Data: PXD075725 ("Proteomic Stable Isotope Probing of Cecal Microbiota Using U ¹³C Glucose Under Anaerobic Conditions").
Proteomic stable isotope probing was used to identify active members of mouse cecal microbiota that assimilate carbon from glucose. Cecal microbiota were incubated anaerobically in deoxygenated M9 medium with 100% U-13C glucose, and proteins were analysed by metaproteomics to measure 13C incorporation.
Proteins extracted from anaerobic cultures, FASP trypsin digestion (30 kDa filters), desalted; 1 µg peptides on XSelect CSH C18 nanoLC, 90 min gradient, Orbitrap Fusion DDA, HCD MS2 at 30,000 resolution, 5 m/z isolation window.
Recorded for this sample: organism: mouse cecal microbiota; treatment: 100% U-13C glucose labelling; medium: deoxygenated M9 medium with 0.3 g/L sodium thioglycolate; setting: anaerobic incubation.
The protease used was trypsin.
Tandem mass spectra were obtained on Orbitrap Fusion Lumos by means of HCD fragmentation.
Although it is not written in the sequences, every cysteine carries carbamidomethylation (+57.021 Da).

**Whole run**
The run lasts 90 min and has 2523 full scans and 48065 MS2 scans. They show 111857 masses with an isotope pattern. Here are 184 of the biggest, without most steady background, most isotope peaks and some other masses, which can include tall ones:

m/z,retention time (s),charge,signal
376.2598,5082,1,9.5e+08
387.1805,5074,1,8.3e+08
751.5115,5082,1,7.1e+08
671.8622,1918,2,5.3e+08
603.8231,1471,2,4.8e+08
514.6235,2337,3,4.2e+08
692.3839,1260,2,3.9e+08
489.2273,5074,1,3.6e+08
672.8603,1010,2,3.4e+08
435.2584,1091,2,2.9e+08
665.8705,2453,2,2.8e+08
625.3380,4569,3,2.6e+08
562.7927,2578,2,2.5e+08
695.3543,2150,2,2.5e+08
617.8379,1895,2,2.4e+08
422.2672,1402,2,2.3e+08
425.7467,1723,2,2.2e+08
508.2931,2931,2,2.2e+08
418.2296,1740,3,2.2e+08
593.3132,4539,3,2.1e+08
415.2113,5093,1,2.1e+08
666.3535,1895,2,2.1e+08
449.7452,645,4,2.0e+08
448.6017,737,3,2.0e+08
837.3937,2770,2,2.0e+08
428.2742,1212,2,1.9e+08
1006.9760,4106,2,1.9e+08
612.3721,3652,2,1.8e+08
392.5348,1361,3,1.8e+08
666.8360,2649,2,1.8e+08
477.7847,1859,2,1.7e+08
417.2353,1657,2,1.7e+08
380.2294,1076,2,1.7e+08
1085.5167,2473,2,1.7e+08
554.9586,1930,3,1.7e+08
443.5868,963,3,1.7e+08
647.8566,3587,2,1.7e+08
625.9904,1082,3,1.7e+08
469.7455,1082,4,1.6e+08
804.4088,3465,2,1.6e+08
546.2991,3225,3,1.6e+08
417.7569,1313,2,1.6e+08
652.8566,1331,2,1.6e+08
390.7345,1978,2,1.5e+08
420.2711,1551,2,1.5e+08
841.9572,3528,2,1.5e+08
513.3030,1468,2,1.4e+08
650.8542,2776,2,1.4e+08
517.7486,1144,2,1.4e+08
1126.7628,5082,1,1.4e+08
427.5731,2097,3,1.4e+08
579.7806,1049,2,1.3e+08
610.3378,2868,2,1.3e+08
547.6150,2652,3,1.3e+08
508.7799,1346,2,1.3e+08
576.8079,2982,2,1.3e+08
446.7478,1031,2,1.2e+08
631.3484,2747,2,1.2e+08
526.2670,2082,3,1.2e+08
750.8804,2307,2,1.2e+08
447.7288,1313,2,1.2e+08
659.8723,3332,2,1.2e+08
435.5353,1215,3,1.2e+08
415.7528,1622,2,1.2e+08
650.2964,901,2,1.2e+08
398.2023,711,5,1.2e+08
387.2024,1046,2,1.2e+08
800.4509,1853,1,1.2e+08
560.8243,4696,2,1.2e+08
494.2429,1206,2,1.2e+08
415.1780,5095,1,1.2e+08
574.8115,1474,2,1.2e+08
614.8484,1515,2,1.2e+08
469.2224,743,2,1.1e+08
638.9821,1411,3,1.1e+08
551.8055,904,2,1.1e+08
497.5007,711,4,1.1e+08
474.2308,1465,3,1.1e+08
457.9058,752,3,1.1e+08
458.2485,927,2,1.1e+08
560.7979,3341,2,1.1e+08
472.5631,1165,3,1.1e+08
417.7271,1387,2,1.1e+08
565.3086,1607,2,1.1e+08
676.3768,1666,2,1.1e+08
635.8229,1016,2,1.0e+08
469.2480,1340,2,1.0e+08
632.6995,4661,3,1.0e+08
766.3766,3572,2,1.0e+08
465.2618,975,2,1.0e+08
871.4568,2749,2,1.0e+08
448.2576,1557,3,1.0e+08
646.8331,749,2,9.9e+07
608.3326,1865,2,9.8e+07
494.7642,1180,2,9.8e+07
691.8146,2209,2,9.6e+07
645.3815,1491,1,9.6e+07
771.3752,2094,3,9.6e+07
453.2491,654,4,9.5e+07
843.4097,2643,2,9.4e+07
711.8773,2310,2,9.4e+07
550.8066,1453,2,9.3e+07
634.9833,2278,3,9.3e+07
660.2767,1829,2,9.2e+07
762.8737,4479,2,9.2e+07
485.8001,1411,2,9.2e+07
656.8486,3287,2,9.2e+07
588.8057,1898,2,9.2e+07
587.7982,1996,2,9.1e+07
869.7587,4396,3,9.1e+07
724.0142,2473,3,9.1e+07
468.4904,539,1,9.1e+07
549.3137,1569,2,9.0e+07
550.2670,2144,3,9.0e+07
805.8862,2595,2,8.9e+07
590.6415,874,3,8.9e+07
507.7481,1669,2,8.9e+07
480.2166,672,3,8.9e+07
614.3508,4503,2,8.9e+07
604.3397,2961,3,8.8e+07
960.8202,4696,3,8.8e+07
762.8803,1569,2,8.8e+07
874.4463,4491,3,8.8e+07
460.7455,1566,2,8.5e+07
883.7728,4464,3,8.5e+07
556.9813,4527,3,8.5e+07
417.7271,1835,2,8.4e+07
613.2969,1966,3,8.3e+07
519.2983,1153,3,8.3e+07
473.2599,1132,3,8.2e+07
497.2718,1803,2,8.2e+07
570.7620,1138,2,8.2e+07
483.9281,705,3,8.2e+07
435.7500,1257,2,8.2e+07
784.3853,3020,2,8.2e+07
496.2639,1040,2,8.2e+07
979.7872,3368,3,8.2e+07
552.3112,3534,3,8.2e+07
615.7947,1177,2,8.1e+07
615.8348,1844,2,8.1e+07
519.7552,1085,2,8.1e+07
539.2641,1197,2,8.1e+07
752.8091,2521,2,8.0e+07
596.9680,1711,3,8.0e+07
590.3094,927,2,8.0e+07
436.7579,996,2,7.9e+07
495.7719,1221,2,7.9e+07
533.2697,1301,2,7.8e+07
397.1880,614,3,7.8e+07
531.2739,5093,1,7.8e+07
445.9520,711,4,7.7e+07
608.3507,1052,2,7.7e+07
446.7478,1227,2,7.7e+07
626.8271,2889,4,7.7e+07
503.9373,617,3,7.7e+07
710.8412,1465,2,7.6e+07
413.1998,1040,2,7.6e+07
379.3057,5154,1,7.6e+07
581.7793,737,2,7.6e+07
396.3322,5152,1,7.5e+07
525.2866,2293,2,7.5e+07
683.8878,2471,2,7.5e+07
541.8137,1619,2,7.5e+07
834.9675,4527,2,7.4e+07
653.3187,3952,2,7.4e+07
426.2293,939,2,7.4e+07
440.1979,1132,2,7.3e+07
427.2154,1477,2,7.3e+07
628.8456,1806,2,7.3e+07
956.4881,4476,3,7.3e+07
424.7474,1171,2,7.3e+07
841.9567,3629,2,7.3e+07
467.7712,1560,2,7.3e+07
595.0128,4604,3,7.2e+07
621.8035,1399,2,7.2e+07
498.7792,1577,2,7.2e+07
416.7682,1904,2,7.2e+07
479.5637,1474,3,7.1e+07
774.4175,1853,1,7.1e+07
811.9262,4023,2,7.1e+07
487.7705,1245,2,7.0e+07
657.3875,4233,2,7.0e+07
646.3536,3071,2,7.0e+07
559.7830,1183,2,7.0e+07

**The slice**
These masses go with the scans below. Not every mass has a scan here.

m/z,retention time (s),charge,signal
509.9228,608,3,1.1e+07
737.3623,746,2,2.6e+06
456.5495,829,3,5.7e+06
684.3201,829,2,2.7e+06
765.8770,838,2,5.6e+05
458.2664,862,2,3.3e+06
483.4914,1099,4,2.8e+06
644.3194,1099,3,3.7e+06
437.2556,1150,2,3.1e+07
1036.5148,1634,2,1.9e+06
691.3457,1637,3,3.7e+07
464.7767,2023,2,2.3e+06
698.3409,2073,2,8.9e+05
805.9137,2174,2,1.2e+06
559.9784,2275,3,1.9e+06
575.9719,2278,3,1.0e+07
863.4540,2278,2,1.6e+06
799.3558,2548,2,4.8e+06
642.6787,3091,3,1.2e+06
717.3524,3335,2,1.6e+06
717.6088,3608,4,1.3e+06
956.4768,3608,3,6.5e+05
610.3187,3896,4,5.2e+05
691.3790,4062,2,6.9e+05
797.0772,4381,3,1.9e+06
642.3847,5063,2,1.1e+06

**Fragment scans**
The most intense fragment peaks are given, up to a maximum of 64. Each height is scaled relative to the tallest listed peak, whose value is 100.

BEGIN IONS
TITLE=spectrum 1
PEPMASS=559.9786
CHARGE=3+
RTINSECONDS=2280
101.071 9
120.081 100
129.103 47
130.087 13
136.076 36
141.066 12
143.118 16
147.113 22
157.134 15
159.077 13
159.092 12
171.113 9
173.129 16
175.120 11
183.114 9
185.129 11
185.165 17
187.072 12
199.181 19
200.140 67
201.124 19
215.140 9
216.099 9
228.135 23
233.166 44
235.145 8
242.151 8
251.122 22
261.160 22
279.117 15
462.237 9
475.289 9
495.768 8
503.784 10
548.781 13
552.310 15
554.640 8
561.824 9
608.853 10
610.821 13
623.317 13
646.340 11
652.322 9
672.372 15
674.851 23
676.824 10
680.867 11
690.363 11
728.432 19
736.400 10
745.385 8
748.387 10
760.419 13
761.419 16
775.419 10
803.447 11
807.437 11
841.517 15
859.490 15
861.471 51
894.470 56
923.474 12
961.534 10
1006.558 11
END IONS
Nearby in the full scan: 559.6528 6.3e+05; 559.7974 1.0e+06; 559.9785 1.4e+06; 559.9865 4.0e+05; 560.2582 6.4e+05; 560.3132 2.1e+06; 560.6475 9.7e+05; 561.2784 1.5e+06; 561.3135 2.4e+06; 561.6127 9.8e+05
Peaks accounted for:
* 147.113 = y(1)
* 859.490 = y(8)
* 1006.558 = y(9)
* 503.784 = y(9)(2+)
* 608.853 = y(11)(2+)
* 775.419 = y(14)(2+)
* 462.237 = b(4)
* 672.372 = b(6)
* 129.103 = y(1)-H2O
* 130.087 = y(1)-NH3
* 200.140 = y(2)-H2O
* 201.124 = y(2)-NH3
* 120.081 = Imm-F
Top candidate: KFGEPIFGEDKVLAK [90%]

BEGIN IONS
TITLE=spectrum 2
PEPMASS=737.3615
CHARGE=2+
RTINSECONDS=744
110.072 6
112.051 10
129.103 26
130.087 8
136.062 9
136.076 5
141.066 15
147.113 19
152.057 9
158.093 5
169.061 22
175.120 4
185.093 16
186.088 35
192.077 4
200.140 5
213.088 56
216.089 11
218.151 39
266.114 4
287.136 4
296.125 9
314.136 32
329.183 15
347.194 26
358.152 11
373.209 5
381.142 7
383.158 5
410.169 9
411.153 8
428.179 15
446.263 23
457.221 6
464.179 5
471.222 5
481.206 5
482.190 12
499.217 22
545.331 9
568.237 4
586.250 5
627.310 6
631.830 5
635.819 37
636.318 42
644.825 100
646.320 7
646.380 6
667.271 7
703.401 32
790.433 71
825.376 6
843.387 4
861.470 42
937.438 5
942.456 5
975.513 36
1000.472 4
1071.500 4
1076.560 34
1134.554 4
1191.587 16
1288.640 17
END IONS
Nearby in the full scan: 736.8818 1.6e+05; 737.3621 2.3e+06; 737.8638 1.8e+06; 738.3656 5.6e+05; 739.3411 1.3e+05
Peaks accounted for:
* 147.113 = y(1)
* 218.151 = y(2)
* 347.194 = y(3)
* 446.263 = y(4)
* 545.331 = y(5)
* 646.380 = y(6)
* 703.401 = y(7)
* 790.433 = y(8)
* 861.470 = y(9)
* 975.513 = y(10)
* 1076.560 = y(11)
* 1191.587 = y(12)
* 1288.640 = y(13)
* 644.825 = y(13)(2+)
* 186.088 = b(2)
* 499.217 = b(5)
* 129.103 = y(1)-H2O
* 130.087 = y(1)-NH3
* 200.140 = y(2)-H2O
* 329.183 = y(3)-H2O
* 635.819 = y(13)-H2O(2+)
* 169.061 = b(2)-NH3
* 266.114 = b(3)-NH3
* 381.142 = b(4)-NH3
* 481.206 = b(5)-H2O
* 482.190 = b(5)-NH3
* 667.271 = b(7)-NH3
* 158.093 = a(2)
* 471.222 = a(5)
* 185.093 = internal-PD-CO
* 213.088 = internal-PD
* 287.136 = internal-TNA
* 296.125 = internal-PDT-H2O
* 314.136 = internal-PDT
* 428.179 = internal-NPDT
* 586.250 = internal-PDTNAS
* 636.318 = y(13)-H2O(2+) 13C
Top candidate: ANPDTNASGTVVEAK [99%]

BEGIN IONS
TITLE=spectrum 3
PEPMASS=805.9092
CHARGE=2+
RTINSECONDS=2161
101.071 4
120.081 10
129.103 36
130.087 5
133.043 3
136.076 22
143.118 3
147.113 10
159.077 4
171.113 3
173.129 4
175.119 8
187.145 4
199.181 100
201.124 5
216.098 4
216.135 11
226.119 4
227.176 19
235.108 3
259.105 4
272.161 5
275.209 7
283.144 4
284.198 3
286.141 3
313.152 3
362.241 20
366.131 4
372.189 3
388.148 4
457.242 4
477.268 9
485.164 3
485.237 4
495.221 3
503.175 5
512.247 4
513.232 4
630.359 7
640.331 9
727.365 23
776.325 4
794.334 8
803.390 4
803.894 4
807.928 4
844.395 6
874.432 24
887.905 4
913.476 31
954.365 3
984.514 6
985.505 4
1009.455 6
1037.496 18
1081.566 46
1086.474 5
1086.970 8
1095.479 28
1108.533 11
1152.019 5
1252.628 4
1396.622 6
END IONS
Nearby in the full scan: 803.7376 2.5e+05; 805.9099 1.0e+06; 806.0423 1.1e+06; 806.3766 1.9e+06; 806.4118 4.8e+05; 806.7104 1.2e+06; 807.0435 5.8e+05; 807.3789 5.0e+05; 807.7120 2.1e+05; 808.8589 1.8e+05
Peaks accounted for:
* 175.119 = y(1)
* 630.359 = y(6)
* 913.476 = y(9)
* 457.242 = y(9)(2+)
* 984.514 = y(10)
* 1081.566 = y(11)
* 1252.628 = y(13)
* 159.077 = b(2)
* 272.161 = b(3)
* 512.247 = b(6)-H2O
* 513.232 = b(6)-NH3
* 259.105 = internal-SGN
* 372.189 = internal-LSGN
Top candidate: SALSGNPAPADAAEALR [99%]
Probable co-eluting peptide: IIGDNTDKYCQAYFSYDSKK, charge 3, m/z 806.04; its peaks: y(1) 147.113, b(2) 227.176, y(2) 275.209, b(3) 284.198, y(3) 362.241, y(4) 477.268, y(5) 640.331, y(6) 727.365, y(7) 874.432, y(8) 1037.496, y(9) 1108.533, y(11) 1396.622

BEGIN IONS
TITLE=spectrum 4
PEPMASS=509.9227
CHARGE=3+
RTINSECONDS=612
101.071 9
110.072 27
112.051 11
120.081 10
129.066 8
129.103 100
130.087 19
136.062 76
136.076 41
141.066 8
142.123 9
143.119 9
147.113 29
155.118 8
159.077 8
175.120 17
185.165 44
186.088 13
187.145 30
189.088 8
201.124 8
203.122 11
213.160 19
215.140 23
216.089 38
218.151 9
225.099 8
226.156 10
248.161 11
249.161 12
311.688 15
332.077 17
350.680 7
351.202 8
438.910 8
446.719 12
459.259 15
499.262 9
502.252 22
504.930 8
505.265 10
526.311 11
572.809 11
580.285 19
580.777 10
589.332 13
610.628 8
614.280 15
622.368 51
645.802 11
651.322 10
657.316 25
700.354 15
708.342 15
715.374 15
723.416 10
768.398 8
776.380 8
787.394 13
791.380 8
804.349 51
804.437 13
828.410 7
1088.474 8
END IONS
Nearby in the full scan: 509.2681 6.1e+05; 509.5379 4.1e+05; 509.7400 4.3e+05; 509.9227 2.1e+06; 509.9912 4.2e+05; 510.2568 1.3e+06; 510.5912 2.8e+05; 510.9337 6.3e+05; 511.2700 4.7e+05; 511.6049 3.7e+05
Peaks accounted for:
* 147.113 = y(1)
* 502.252 = y(4)
* 700.354 = y(6)
* 350.680 = y(6)(2+)
* 1088.474 = y(10)
* 657.316 = y(12)(2+)
* 215.140 = b(2)
* 249.161 = b(5)(2+)
* 828.410 = b(8)
* 129.103 = y(1)-H2O
* 130.087 = y(1)-NH3
* 187.145 = a(2)
Top candidate: ITPKGESDPTPEEK [90%]

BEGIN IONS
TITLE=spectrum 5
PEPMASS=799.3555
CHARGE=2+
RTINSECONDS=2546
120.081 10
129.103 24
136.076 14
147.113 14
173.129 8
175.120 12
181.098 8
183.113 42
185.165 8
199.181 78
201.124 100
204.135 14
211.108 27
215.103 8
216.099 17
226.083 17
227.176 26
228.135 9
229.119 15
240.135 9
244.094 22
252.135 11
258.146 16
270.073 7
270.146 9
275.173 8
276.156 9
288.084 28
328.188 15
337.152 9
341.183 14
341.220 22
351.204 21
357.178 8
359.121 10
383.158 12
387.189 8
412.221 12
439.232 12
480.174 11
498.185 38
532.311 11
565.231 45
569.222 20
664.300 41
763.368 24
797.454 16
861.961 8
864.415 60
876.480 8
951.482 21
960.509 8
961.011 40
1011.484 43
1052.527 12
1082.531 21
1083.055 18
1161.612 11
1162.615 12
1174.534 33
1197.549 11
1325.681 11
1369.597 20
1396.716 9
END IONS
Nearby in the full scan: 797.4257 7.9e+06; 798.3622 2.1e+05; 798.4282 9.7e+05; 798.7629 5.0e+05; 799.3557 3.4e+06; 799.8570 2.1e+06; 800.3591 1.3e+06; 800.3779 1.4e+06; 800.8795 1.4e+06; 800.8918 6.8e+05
Peaks accounted for:
* 147.113 = y(1)
* 276.156 = y(2)
* 565.231 = y(4)
* 664.300 = y(5)
* 763.368 = y(6)
* 864.415 = y(7)
* 1011.484 = y(8)
* 1082.531 = y(9)
* 1197.549 = y(10)
* 1369.597 = y(12)
* 229.119 = b(2)
* 129.103 = y(1)-H2O
* 387.189 = y(3)-H2O
* 211.108 = b(2)-H2O
* 383.158 = b(4)-H2O
* 498.185 = b(5)-H2O
* 569.222 = b(6)-H2O
* 201.124 = a(2)
* 258.146 = a(3)
* 288.084 = internal-GDD
* 359.121 = internal-GDDA
* 120.081 = Imm-F
Top candidate: EVGDDAFTVVCEEK [99%]

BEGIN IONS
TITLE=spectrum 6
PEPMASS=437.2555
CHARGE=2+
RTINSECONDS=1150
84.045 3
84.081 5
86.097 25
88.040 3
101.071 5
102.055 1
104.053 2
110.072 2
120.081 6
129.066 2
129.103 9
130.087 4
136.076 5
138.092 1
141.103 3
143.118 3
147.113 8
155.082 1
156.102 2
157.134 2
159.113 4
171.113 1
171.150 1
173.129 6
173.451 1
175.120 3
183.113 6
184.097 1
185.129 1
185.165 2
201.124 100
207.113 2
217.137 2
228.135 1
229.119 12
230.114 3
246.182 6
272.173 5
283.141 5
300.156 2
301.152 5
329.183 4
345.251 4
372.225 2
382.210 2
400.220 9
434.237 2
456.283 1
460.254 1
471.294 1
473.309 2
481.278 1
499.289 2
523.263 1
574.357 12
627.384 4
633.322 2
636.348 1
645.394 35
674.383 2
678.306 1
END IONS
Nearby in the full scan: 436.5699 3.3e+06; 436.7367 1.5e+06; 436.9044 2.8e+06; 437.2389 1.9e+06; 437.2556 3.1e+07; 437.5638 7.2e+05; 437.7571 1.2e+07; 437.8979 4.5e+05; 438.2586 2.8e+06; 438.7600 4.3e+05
Peaks accounted for: no ion series assigned
Top candidate: unidentified

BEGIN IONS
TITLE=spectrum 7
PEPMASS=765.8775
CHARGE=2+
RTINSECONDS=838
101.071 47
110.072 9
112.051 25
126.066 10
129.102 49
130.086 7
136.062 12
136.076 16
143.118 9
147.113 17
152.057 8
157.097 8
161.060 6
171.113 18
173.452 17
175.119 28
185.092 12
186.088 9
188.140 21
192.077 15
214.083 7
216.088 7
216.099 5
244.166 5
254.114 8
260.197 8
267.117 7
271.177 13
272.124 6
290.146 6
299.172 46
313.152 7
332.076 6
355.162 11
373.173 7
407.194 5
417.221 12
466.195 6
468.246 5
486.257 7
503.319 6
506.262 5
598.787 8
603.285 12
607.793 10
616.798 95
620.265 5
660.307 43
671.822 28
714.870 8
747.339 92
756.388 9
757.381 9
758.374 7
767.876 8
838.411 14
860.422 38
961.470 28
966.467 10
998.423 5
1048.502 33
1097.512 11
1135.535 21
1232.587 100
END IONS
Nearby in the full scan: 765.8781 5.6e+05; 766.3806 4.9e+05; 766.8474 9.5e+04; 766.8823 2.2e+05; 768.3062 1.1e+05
Peaks accounted for:
* 175.119 = y(1)
* 417.221 = y(3)
* 603.285 = y(5)
* 660.307 = y(6)
* 747.339 = y(7)
* 860.422 = y(8)
* 961.470 = y(9)
* 1048.502 = y(10)
* 1135.535 = y(11)
* 1232.587 = y(12)
* 616.798 = y(12)(2+)
* 171.113 = b(2)
* 299.172 = b(3)
* 607.793 = y(12)-H2O(2+)
* 671.822 = y(13)-H2O(2+)
* 1097.512 = b(12)-NH3
* 143.118 = a(2)
* 271.177 = a(3)
* 157.097 = internal-PS-CO
* 185.092 = internal-PS
* 186.088 = internal-GQ
* 254.114 = internal-PSS-H2O
* 272.124 = internal-PSS
* 313.152 = internal-QPS
* 373.173 = internal-PSST
* 486.257 = internal-PSSTL
* 101.071 = Imm-Q
Top candidate: LGQPSSTLSGGENQR [99%]

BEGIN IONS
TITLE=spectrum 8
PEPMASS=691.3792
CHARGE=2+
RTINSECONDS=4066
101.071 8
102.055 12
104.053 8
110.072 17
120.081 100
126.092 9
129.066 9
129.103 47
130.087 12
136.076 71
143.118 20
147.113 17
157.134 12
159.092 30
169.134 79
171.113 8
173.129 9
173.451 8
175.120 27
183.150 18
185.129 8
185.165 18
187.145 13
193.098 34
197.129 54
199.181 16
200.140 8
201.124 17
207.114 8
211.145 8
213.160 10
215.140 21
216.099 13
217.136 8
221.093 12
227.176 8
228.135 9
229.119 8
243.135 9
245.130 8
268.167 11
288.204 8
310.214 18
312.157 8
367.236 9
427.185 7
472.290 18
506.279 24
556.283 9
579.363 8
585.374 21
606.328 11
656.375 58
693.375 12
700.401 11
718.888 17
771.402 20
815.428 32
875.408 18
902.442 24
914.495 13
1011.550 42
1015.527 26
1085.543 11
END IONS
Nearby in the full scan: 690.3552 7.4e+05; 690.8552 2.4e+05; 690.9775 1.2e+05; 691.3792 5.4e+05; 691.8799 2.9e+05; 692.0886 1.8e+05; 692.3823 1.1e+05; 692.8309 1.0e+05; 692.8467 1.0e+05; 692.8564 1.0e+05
Peaks accounted for:
* 175.120 = y(1)
* 656.375 = y(6)
* 771.402 = y(7)
* 902.442 = y(8)
* 1015.527 = y(9)
* 606.328 = y(11)(2+)
* 171.113 = b(2)
* 268.167 = b(3)
* 367.236 = b(4)
* 143.118 = a(2)
* 104.053 = Imm-M
Top candidate: GLPVLMDPDLVGR [99%]

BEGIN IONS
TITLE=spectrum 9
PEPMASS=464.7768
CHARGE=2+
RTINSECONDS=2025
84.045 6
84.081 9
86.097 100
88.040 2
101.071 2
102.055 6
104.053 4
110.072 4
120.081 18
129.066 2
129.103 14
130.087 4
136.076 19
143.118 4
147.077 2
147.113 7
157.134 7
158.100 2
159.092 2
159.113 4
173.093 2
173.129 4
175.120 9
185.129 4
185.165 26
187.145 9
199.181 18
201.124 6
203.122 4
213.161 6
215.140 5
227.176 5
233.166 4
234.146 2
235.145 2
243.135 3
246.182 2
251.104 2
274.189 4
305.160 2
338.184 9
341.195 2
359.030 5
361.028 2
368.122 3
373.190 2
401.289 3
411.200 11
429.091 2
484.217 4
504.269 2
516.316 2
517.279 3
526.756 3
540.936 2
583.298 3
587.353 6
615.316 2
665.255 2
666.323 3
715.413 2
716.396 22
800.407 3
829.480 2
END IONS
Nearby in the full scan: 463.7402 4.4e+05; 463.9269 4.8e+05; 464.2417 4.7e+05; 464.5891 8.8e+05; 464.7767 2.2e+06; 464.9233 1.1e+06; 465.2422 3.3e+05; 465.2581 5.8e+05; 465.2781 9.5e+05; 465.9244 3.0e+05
Peaks accounted for:
* 175.120 = y(1)
* 401.289 = y(3)
* 516.316 = y(4)
* 587.353 = y(5)
* 716.396 = y(6)
* 829.480 = y(7)
* 213.161 = b(2)
* 185.165 = a(2)
* 199.181 = internal-LL-CO
* 215.140 = internal-IE-CO
* 227.176 = internal-LL
* 243.135 = internal-IE
* 84.045 = Imm-E-H2O
* 86.097 = Imm-L/I
* 88.040 = Imm-D
* 102.055 = Imm-E
Top candidate: VIEADLLR [90%]

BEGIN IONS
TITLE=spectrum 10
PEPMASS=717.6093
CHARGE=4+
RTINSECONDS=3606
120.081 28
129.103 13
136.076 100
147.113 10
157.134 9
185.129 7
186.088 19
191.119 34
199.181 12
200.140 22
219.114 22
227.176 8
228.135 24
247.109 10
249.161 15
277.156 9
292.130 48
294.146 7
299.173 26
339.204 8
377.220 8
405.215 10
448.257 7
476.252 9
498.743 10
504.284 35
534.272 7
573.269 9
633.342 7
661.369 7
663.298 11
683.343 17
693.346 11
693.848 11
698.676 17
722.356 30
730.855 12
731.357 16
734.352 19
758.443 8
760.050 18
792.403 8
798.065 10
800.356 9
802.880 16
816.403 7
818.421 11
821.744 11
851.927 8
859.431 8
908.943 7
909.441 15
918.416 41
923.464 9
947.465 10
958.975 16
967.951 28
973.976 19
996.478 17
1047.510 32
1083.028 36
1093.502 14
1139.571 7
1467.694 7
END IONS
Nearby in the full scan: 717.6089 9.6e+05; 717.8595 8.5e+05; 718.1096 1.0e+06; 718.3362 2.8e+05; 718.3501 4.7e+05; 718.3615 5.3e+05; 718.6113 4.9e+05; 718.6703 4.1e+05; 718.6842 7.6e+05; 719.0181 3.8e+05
Peaks accounted for:
* 147.113 = y(1)
* 663.298 = y(6)
* 800.356 = y(7)
* 996.478 = y(9)
* 498.743 = y(9)(2+)
* 1467.694 = y(13)
* 734.352 = y(13)(2+)
* 802.880 = y(14)(2+)
* 859.431 = y(15)(2+)
* 973.976 = y(17)(2+)
* 1047.510 = y(18)(2+)
* 698.676 = y(18)(3+)
* 1083.028 = y(19)(2+)
* 722.356 = y(19)(3+)
* 1139.571 = y(20)(2+)
* 760.050 = y(20)(3+)
* 798.065 = y(21)(3+)
* 821.744 = y(22)(3+)
* 292.130 = b(3)
* 405.215 = b(4)
* 476.252 = b(5)
* 129.103 = y(1)-H2O
* 573.269 = b(6)-NH3
* 377.220 = a(4)
* 448.257 = a(5)
* 157.134 = internal-LA-CO
* 185.129 = internal-LA
* 186.088 = internal-AN
* 191.119 = internal-AF-CO
* 200.140 = internal-NL-CO
* 219.114 = internal-AF
* 228.135 = internal-NL
* 249.161 = internal-YL-CO
* 277.156 = internal-YL
* 299.173 = internal-LAN
* 120.081 = Imm-F
* 136.076 = Imm-Y
Top candidate: GAYLANLAFTQIHPTCIPVHGEDQSK [99%]
Probable co-eluting peptide: IRDYIMEGDIENAVNLCK, charge 3, m/z 718.35; its peaks: y(4) 534.272, y(5) 633.342, b(5) 661.369, y(7) 818.421, y(8) 947.465, b(9) 1093.502

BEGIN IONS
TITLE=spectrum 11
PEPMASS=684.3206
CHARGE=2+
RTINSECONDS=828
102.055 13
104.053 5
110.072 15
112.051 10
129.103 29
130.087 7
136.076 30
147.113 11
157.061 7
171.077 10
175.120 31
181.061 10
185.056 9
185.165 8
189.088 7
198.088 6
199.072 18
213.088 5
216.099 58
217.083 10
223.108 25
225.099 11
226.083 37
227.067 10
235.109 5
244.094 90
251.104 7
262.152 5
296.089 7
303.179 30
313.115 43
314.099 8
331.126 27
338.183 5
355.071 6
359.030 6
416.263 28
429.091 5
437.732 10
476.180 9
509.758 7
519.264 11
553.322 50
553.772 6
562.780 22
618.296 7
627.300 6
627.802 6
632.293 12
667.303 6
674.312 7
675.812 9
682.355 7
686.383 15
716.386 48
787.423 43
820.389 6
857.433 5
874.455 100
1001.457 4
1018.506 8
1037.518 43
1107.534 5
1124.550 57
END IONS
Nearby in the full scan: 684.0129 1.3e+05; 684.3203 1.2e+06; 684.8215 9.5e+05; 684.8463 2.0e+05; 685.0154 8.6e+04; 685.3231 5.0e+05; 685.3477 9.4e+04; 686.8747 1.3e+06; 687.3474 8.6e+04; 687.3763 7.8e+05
Peaks accounted for:
* 175.120 = y(1)
* 303.179 = y(2)
* 416.263 = y(3)
* 553.322 = y(4)
* 716.386 = y(5)
* 787.423 = y(6)
* 874.455 = y(7)
* 437.732 = y(7)(2+)
* 1037.518 = y(8)
* 519.264 = y(8)(2+)
* 1124.550 = y(9)
* 562.780 = y(9)(2+)
* 627.300 = y(10)(2+)
* 244.094 = b(2)
* 331.126 = b(3)
* 857.433 = y(7)-NH3
* 1107.534 = y(9)-NH3
* 553.772 = y(9)-H2O(2+)
* 618.296 = y(10)-H2O(2+)
* 226.083 = b(2)-H2O
* 227.067 = b(2)-NH3
* 313.115 = b(3)-H2O
* 314.099 = b(3)-NH3
* 476.180 = b(4)-H2O
* 216.099 = a(2)
* 675.812 = precursor-NH3(2+)
* 189.088 = internal-ES-CO
* 199.072 = internal-ES-H2O
* 217.083 = internal-ES
* 223.108 = internal-SY-CO
* 235.109 = internal-AY
* 251.104 = internal-SY
* 102.055 = Imm-E
* 110.072 = Imm-H
* 136.076 = Imm-Y
* 627.802 = y(10)(2+) 13C
Top candidate: NESYSAYHIQR [99%]

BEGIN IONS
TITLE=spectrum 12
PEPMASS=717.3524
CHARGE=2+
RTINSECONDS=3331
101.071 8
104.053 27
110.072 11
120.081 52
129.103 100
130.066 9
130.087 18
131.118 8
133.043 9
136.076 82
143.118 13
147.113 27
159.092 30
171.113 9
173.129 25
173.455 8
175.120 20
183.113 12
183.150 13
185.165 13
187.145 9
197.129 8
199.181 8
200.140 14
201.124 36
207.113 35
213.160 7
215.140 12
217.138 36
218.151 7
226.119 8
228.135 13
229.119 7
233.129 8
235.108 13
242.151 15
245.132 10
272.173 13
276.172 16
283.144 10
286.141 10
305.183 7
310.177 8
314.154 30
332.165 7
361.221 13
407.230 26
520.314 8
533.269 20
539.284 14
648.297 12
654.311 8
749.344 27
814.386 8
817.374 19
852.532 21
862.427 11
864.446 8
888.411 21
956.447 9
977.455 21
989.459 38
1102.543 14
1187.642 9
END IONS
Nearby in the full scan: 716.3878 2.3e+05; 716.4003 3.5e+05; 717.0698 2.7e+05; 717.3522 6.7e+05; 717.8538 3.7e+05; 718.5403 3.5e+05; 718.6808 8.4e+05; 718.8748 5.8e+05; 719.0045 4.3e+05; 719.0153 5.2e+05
Peaks accounted for:
* 147.113 = y(1)
* 218.151 = y(2)
* 305.183 = y(3)
* 539.284 = y(5)
* 654.311 = y(6)
* 817.374 = y(7)
* 888.411 = y(8)
* 989.459 = y(9)
* 1102.543 = y(10)
* 201.124 = b(2)
* 332.165 = b(3)
* 129.103 = y(1)-H2O
* 130.087 = y(1)-NH3
* 200.140 = y(2)-H2O
* 183.113 = b(2)-H2O
* 314.154 = b(3)-H2O
* 173.129 = a(2)
* 104.053 = Imm-M
* 120.081 = Imm-F
* 136.076 = Imm-Y
Top candidate: ISMLTAYDFSSAK [99%]

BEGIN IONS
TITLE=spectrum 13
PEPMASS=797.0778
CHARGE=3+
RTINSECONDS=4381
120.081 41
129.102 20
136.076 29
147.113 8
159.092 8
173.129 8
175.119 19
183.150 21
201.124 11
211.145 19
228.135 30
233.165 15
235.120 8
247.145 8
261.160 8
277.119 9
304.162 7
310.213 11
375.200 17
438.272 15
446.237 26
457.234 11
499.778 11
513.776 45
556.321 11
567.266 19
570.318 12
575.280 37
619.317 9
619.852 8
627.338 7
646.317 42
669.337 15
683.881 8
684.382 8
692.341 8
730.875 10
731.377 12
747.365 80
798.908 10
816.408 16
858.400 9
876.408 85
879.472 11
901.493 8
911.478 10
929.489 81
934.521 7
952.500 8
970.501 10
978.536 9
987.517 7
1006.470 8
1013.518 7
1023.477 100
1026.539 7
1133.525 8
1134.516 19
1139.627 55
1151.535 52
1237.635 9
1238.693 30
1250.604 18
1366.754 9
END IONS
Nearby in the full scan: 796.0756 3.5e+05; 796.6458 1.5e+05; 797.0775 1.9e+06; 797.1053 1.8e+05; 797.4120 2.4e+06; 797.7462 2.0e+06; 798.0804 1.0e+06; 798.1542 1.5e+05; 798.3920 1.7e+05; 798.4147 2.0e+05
Peaks accounted for:
* 175.119 = y(1)
* 304.162 = y(2)
* 375.200 = y(3)
* 446.237 = y(4)
* 575.280 = y(5)
* 646.317 = y(6)
* 747.365 = y(7)
* 876.408 = y(8)
* 1023.477 = y(9)
* 1151.535 = y(10)
* 1250.604 = y(11)
* 730.875 = y(13)(2+)
* 261.160 = b(2)
* 816.408 = b(7)
* 929.489 = b(8)
* 1026.539 = b(9)
* 513.776 = b(9)(2+)
* 1139.627 = b(10)
* 570.318 = b(10)(2+)
* 1238.693 = b(11)
* 619.852 = b(11)(2+)
* 1366.754 = b(12)
* 683.881 = b(12)(2+)
* 858.400 = y(8)-H2O
* 1133.525 = y(10)-H2O
* 1134.516 = y(10)-NH3
* 567.266 = y(10)-H2O(2+)
* 911.478 = b(8)-H2O
* 233.165 = a(2)
* 901.493 = a(8)
* 183.150 = internal-LP-CO
* 211.145 = internal-LP
* 228.135 = internal-VQ
* 235.120 = internal-PH
* 277.119 = internal-FE
* 310.213 = internal-PIV
* 438.272 = internal-PIVQ
* 669.337 = internal-PHTYGL
* 120.081 = Imm-F
* 136.076 = Imm-Y
* 684.382 = b(12)(2+) 13C
* 731.377 = y(13)(2+) 13C
Top candidate: LFPHTYGLPIVQFETAEAAER [99%]

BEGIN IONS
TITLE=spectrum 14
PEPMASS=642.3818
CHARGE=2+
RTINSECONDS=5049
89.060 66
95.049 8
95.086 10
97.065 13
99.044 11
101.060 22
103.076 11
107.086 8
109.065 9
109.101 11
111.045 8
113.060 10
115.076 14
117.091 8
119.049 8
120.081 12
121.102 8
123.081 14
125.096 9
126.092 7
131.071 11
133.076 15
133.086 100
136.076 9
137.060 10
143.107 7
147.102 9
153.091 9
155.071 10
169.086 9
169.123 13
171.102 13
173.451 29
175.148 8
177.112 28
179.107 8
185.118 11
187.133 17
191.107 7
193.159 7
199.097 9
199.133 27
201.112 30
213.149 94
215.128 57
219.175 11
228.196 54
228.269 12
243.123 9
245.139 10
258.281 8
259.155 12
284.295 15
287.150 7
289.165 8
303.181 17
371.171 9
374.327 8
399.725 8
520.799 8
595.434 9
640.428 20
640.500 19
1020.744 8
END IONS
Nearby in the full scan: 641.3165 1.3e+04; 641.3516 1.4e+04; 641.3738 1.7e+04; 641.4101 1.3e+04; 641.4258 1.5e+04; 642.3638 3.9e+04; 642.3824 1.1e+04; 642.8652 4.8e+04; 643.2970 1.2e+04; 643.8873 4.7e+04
Peaks accounted for: no ion series assigned
Top candidate: no reliable match

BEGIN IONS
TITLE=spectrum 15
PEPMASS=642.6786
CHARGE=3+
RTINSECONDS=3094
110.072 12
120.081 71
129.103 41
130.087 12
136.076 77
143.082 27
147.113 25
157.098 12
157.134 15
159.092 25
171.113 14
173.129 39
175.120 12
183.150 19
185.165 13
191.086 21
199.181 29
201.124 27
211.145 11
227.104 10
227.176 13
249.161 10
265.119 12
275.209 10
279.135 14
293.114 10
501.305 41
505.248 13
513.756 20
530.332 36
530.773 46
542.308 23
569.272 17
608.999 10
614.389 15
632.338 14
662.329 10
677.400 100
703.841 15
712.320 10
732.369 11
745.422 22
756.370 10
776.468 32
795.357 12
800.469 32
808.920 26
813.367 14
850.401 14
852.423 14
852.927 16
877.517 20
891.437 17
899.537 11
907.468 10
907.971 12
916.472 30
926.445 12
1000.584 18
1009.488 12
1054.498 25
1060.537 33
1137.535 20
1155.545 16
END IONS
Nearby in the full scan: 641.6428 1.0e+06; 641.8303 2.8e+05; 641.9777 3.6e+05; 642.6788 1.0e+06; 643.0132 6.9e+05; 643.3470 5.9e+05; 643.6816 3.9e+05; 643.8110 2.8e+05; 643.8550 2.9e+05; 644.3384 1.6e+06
Peaks accounted for:
* 147.113 = y(1)
* 275.209 = y(2)
* 501.305 = y(4)
* 614.389 = y(5)
* 800.469 = y(6)
* 899.537 = y(7)
* 1000.584 = y(8)
* 608.999 = y(16)(3+)
* 712.320 = b(7)
* 813.367 = b(8)
* 926.445 = b(9)
* 129.103 = y(1)-H2O
* 130.087 = y(1)-NH3
* 795.357 = b(8)-H2O
* 1009.488 = b(10)-H2O
* 171.113 = a(2)
* 159.092 = Imm-W
Top candidate: TPGETPETITVWLPEKK [99%]

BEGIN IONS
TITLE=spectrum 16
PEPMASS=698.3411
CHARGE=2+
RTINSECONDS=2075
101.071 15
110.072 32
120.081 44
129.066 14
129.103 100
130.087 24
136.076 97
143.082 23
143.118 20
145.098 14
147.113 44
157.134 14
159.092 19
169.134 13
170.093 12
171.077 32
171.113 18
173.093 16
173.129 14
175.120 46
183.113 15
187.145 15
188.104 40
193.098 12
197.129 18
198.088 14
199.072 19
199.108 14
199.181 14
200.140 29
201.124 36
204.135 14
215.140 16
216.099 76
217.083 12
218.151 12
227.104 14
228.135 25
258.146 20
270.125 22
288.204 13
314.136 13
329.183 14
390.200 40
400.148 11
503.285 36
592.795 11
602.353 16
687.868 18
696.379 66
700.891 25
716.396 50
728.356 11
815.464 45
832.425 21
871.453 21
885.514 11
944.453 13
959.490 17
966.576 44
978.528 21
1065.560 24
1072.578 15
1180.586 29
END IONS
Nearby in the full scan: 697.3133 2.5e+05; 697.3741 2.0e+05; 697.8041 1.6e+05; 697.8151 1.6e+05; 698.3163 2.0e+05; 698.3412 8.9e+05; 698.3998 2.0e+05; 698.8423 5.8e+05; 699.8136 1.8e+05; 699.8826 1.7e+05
Peaks accounted for:
* 147.113 = y(1)
* 390.200 = y(4)
* 503.285 = y(5)
* 602.353 = y(6)
* 716.396 = y(7)
* 815.464 = y(8)
* 978.528 = y(9)
* 1065.560 = y(10)
* 1180.586 = y(11)
* 216.099 = b(2)
* 129.103 = y(1)-H2O
* 130.087 = y(1)-NH3
* 258.146 = y(2)-H2O
* 198.088 = b(2)-H2O
* 199.072 = b(2)-NH3
* 400.148 = b(4)-H2O
* 188.104 = a(2)
* 228.135 = internal-LGG
* 136.076 = Imm-Y
Top candidate: NTDSYVNVLGGEK [99%]

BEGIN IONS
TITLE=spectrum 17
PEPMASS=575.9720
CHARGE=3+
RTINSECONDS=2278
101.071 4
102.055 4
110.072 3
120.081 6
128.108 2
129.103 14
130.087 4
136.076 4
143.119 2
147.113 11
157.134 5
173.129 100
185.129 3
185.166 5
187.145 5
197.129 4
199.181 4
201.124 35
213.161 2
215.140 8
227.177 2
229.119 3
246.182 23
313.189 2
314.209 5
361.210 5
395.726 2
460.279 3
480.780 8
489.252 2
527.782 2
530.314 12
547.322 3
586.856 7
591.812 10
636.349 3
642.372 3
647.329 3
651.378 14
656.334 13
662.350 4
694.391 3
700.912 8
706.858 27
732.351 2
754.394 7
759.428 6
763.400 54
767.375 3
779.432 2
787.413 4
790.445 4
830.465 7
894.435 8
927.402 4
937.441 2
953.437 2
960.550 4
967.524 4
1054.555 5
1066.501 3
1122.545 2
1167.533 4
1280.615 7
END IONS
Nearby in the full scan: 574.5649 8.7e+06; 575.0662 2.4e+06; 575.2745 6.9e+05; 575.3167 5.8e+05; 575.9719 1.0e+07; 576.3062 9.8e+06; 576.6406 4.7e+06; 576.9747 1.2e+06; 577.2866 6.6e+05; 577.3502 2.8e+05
Peaks accounted for:
* 147.113 = y(1)
* 246.182 = y(2)
* 361.210 = y(3)
* 460.279 = y(4)
* 759.428 = y(7)
* 830.465 = y(8)
* 967.524 = y(9)
* 1054.555 = y(10)
* 527.782 = y(10)(2+)
* 591.812 = y(12)(2+)
* 656.334 = y(13)(2+)
* 706.858 = y(14)(2+)
* 763.400 = y(15)(2+)
* 201.124 = b(2)
* 314.209 = b(3)
* 129.103 = y(1)-H2O
* 130.087 = y(1)-NH3
* 647.329 = y(13)-H2O(2+)
* 754.394 = y(15)-H2O(2+)
* 173.129 = a(2)
* 185.166 = internal-VL-CO
* 187.145 = internal-LT-CO
* 197.129 = internal-LT-H2O
* 213.161 = internal-VL
* 215.140 = internal-LT
* 102.055 = Imm-E
* 110.072 = Imm-H
Top candidate: TVLTEGASHAGEIVDVK [99%]

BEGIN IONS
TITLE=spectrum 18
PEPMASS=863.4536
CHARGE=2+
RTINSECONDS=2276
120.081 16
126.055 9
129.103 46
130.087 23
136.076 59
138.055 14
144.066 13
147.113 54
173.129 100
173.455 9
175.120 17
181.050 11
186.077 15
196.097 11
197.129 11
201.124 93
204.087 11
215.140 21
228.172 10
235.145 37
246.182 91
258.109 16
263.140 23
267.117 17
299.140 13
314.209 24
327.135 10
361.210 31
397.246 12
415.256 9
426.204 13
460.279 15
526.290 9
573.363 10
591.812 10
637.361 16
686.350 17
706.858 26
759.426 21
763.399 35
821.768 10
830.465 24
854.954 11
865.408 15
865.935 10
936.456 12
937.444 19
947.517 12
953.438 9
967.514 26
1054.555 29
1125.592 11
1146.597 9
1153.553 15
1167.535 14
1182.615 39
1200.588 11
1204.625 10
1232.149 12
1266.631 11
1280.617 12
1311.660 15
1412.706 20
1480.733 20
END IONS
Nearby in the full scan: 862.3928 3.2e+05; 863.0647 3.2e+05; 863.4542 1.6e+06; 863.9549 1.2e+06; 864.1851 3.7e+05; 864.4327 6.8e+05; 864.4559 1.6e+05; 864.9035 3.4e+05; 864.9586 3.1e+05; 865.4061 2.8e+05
The same neutral mass as scan 17, at another charge and at about the same time. The peaks in common include that scan's y(3), y(4), y(7), y(8), y(10), y(12)(2+), y(14)(2+) and y(15)(2+).
Peaks accounted for:
* 147.113 = y(1)
* 246.182 = y(2)
* 361.210 = y(3)
* 460.279 = y(4)
* 573.363 = y(5)
* 759.426 = y(7)
* 830.465 = y(8)
* 1054.555 = y(10)
* 1125.592 = y(11)
* 1182.615 = y(12)
* 591.812 = y(12)(2+)
* 1311.660 = y(13)
* 1412.706 = y(14)
* 706.858 = y(14)(2+)
* 763.399 = y(15)(2+)
* 201.124 = b(2)
* 314.209 = b(3)
* 415.256 = b(4)
* 1153.553 = b(12)
* 1266.631 = b(13)
* 1480.733 = b(15)
* 129.103 = y(1)-H2O
* 130.087 = y(1)-NH3
* 228.172 = y(2)-H2O
* 397.246 = b(4)-H2O
* 526.290 = b(5)-H2O
* 173.129 = a(2)
* 197.129 = internal-LT-H2O
* 215.140 = internal-LT
* 258.109 = internal-EGA
Top candidate: TVLTEGASHAGEIVDVK [99%]

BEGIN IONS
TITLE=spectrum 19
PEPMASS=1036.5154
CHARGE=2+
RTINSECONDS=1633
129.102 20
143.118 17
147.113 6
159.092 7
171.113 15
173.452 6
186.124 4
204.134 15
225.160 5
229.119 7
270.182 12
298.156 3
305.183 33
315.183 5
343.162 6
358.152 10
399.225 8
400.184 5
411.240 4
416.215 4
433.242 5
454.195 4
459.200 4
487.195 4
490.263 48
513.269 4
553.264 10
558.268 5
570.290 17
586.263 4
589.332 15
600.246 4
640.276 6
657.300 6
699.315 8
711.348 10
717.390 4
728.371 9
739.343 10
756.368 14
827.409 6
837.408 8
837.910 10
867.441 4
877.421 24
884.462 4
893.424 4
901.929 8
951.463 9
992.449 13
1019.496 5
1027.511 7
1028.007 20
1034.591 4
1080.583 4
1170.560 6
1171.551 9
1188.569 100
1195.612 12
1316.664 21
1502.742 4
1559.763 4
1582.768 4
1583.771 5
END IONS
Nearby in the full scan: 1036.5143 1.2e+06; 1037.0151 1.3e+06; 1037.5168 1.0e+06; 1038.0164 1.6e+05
Peaks accounted for:
* 147.113 = y(1)
* 204.134 = y(2)
* 305.183 = y(3)
* 433.242 = y(4)
* 490.263 = y(5)
* 589.332 = y(6)
* 717.390 = y(7)
* 877.421 = y(8)
* 992.449 = y(9)
* 1188.569 = y(11)
* 1316.664 = y(12)
* 1502.742 = y(13)
* 1559.763 = y(14)
* 837.408 = y(15)(2+)
* 901.929 = y(16)(2+)
* 951.463 = y(17)(2+)
* 171.113 = b(2)
* 270.182 = b(3)
* 399.225 = b(4)
* 513.269 = b(5)
* 570.290 = b(6)
* 756.368 = b(7)
* 884.462 = b(8)
* 1080.583 = b(10)
* 1195.612 = b(11)
* 1582.768 = b(14)
* 129.102 = y(1)-H2O
* 186.124 = y(2)-H2O
* 416.215 = y(4)-NH3
* 1170.560 = y(11)-H2O
* 1171.551 = y(11)-NH3
* 893.424 = y(16)-NH3(2+)
* 553.264 = b(6)-NH3
* 739.343 = b(7)-NH3
* 867.441 = b(8)-NH3
* 143.118 = a(2)
* 728.371 = a(7)
* 1027.511 = precursor-H2O(2+)
* 1028.007 = precursor-NH3(2+)
* 229.119 = internal-VE
* 315.183 = internal-WK
* 343.162 = internal-VEN
* 358.152 = internal-NGW
* 400.184 = internal-VENG
* 487.195 = internal-ENGW
* 600.246 = internal-PVDCQ
* 699.315 = internal-PVDCQV
* 159.092 = Imm-W
* 837.910 = y(15)(2+) 13C
* 1583.771 = b(14) 13C
Top candidate: AVVENGWKPVDCQVGQTGK [99%]

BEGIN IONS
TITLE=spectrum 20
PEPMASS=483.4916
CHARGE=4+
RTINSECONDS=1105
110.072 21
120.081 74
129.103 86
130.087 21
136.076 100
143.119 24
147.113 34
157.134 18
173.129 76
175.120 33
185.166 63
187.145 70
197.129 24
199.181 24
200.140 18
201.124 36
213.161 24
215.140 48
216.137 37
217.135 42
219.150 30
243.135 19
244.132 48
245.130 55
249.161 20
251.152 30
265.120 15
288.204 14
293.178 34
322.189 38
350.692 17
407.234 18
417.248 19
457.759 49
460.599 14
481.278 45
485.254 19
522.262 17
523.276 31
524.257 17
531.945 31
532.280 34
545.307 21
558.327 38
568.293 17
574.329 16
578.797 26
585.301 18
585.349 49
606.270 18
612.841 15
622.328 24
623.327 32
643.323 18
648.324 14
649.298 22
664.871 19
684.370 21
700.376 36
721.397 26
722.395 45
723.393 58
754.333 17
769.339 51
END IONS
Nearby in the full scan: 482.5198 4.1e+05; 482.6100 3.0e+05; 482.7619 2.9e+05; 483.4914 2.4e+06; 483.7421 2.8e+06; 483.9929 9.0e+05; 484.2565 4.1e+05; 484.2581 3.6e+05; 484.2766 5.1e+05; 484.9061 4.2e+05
Peaks accounted for:
* 147.113 = y(1)
* 585.349 = y(5)
* 293.178 = y(5)(2+)
* 700.376 = y(6)
* 350.692 = y(6)(2+)
* 407.234 = y(7)(2+)
* 457.759 = y(8)(2+)
* 523.276 = y(9)(2+)
* 251.152 = b(2)
* 322.189 = b(3)
* 485.254 = b(4)
* 643.323 = b(6)
* 129.103 = y(1)-H2O
* 130.087 = y(1)-NH3
* 578.797 = y(10)-NH3(2+)
* 568.293 = b(5)-H2O
* 110.072 = Imm-H
* 136.076 = Imm-Y
Top candidate: IHAYTGDQMTLDGPQRK [99%]

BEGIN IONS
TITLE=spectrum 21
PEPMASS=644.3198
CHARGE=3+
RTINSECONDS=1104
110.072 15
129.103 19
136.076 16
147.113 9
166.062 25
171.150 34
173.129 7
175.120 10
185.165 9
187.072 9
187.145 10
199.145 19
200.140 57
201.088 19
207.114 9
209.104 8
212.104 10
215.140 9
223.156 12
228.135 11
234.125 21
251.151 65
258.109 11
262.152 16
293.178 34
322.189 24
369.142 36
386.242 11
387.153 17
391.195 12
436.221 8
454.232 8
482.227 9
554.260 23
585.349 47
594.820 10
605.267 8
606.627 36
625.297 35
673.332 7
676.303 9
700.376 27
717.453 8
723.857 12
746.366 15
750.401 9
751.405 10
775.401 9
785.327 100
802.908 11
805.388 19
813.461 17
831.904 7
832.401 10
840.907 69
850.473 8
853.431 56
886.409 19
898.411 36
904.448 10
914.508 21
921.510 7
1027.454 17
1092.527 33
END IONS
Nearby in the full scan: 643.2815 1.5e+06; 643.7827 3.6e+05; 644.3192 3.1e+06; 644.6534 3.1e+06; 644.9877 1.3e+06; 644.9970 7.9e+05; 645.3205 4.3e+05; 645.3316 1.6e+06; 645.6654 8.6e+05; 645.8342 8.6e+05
The same neutral mass as scan 20, in a different charge state and at about the same time. The peaks in common include that scan's b(2), b(3), y(1), y(5), y(5)(2+) and y(6).
Peaks accounted for:
* 147.113 = y(1)
* 585.349 = y(5)
* 293.178 = y(5)(2+)
* 700.376 = y(6)
* 813.461 = y(7)
* 914.508 = y(8)
* 673.332 = y(12)(2+)
* 723.857 = y(13)(2+)
* 805.388 = y(14)(2+)
* 840.907 = y(15)(2+)
* 606.627 = y(16)(3+)
* 251.151 = b(2)
* 322.189 = b(3)
* 886.409 = b(8)
* 129.103 = y(1)-H2O
* 831.904 = y(15)-H2O(2+)
* 832.401 = y(15)-NH3(2+)
* 234.125 = b(4)-H2O(2+)
* 223.156 = a(2)
* 110.072 = Imm-H
* 136.076 = Imm-Y
Top candidate: IHAYTGDQMTLDGPQRK [99%]

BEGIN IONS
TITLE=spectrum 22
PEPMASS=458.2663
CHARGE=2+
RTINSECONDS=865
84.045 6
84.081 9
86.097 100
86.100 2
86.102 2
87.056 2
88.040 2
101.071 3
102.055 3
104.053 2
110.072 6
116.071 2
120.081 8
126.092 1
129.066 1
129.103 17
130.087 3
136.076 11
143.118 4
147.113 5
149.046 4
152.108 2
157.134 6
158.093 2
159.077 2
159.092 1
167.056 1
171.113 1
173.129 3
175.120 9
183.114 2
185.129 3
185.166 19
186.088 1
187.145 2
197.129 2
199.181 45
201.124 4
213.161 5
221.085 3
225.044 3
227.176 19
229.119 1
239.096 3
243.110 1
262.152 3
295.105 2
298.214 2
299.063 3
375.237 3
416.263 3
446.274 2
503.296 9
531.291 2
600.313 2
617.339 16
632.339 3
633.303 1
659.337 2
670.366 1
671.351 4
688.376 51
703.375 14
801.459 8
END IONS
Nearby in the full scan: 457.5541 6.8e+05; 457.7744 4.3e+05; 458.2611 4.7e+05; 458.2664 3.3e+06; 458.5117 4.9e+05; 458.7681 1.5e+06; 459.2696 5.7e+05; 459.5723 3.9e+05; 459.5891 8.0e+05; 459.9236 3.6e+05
Peaks accounted for:
* 175.120 = y(1)
* 416.263 = y(4)
* 531.291 = y(5)
* 632.339 = y(6)
* 703.375 = y(7)
* 213.161 = b(2)
* 158.093 = y(1)-NH3
* 185.166 = a(2)
* 86.097 = Imm-L/I
* 88.040 = Imm-D
Top candidate: LVATDVAAR [90%]

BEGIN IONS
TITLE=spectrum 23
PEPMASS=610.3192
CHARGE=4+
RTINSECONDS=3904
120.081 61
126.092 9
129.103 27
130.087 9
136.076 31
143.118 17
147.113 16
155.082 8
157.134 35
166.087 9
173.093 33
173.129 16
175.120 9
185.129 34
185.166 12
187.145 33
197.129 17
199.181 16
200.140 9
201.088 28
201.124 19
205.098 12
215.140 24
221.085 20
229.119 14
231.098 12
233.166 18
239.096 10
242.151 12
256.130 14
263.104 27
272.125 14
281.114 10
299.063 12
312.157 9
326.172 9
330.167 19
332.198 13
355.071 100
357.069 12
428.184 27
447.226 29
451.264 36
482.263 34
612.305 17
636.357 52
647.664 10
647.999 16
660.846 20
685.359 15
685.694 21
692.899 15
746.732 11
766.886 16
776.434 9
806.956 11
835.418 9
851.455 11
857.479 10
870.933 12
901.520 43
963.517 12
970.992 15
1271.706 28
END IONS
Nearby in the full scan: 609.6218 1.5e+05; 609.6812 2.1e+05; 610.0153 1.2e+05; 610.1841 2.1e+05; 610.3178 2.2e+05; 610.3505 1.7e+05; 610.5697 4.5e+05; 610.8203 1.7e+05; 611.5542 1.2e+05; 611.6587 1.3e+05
Peaks accounted for:
* 147.113 = y(1)
* 660.846 = y(11)(2+)
* 766.886 = y(13)(2+)
* 835.418 = y(14)(2+)
* 870.933 = y(15)(2+)
* 970.992 = y(17)(2+)
* 647.664 = y(17)(3+)
* 685.359 = y(18)(3+)
* 746.732 = y(20)(3+)
* 201.088 = b(2)
* 272.125 = b(3)
* 129.103 = y(1)-H2O
* 130.087 = y(1)-NH3
* 330.167 = y(3)-NH3
* 173.093 = a(2)
* 120.081 = Imm-F
* 647.999 = y(17)(3+) 13C
* 685.694 = y(18)(3+) 13C
Top candidate: AEAIISIAHPDFRDELIAEAEK [90%]

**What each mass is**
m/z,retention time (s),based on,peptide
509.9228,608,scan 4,ITPKGESDPTPEEK
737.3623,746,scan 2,ANPDTNASGTVVEAK
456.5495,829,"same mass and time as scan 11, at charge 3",NESYSAYHIQR
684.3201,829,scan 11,NESYSAYHIQR
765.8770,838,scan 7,LGQPSSTLSGGENQR
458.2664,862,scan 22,LVATDVAAR
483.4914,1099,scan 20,IHAYTGDQMTLDGPQRK
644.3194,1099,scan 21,IHAYTGDQMTLDGPQRK
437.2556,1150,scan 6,not assigned
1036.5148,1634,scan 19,AVVENGWKPVDCQVGQTGK
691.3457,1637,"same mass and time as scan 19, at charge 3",AVVENGWKPVDCQVGQTGK
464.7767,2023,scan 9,VIEADLLR
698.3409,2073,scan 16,NTDSYVNVLGGEK
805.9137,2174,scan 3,SALSGNPAPADAAEALR
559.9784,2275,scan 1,KFGEPIFGEDKVLAK
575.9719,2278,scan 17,TVLTEGASHAGEIVDVK
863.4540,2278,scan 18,TVLTEGASHAGEIVDVK
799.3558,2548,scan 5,EVGDDAFTVVCEEK
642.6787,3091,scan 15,TPGETPETITVWLPEKK
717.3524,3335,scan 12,ISMLTAYDFSSAK
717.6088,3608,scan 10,GAYLANLAFTQIHPTCIPVHGEDQSK
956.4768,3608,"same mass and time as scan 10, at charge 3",GAYLANLAFTQIHPTCIPVHGEDQSK
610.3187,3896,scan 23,AEAIISIAHPDFRDELIAEAEK
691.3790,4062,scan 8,GLPVLMDPDLVGR
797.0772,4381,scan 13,LFPHTYGLPIVQFETAEAAER
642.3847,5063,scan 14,not assigned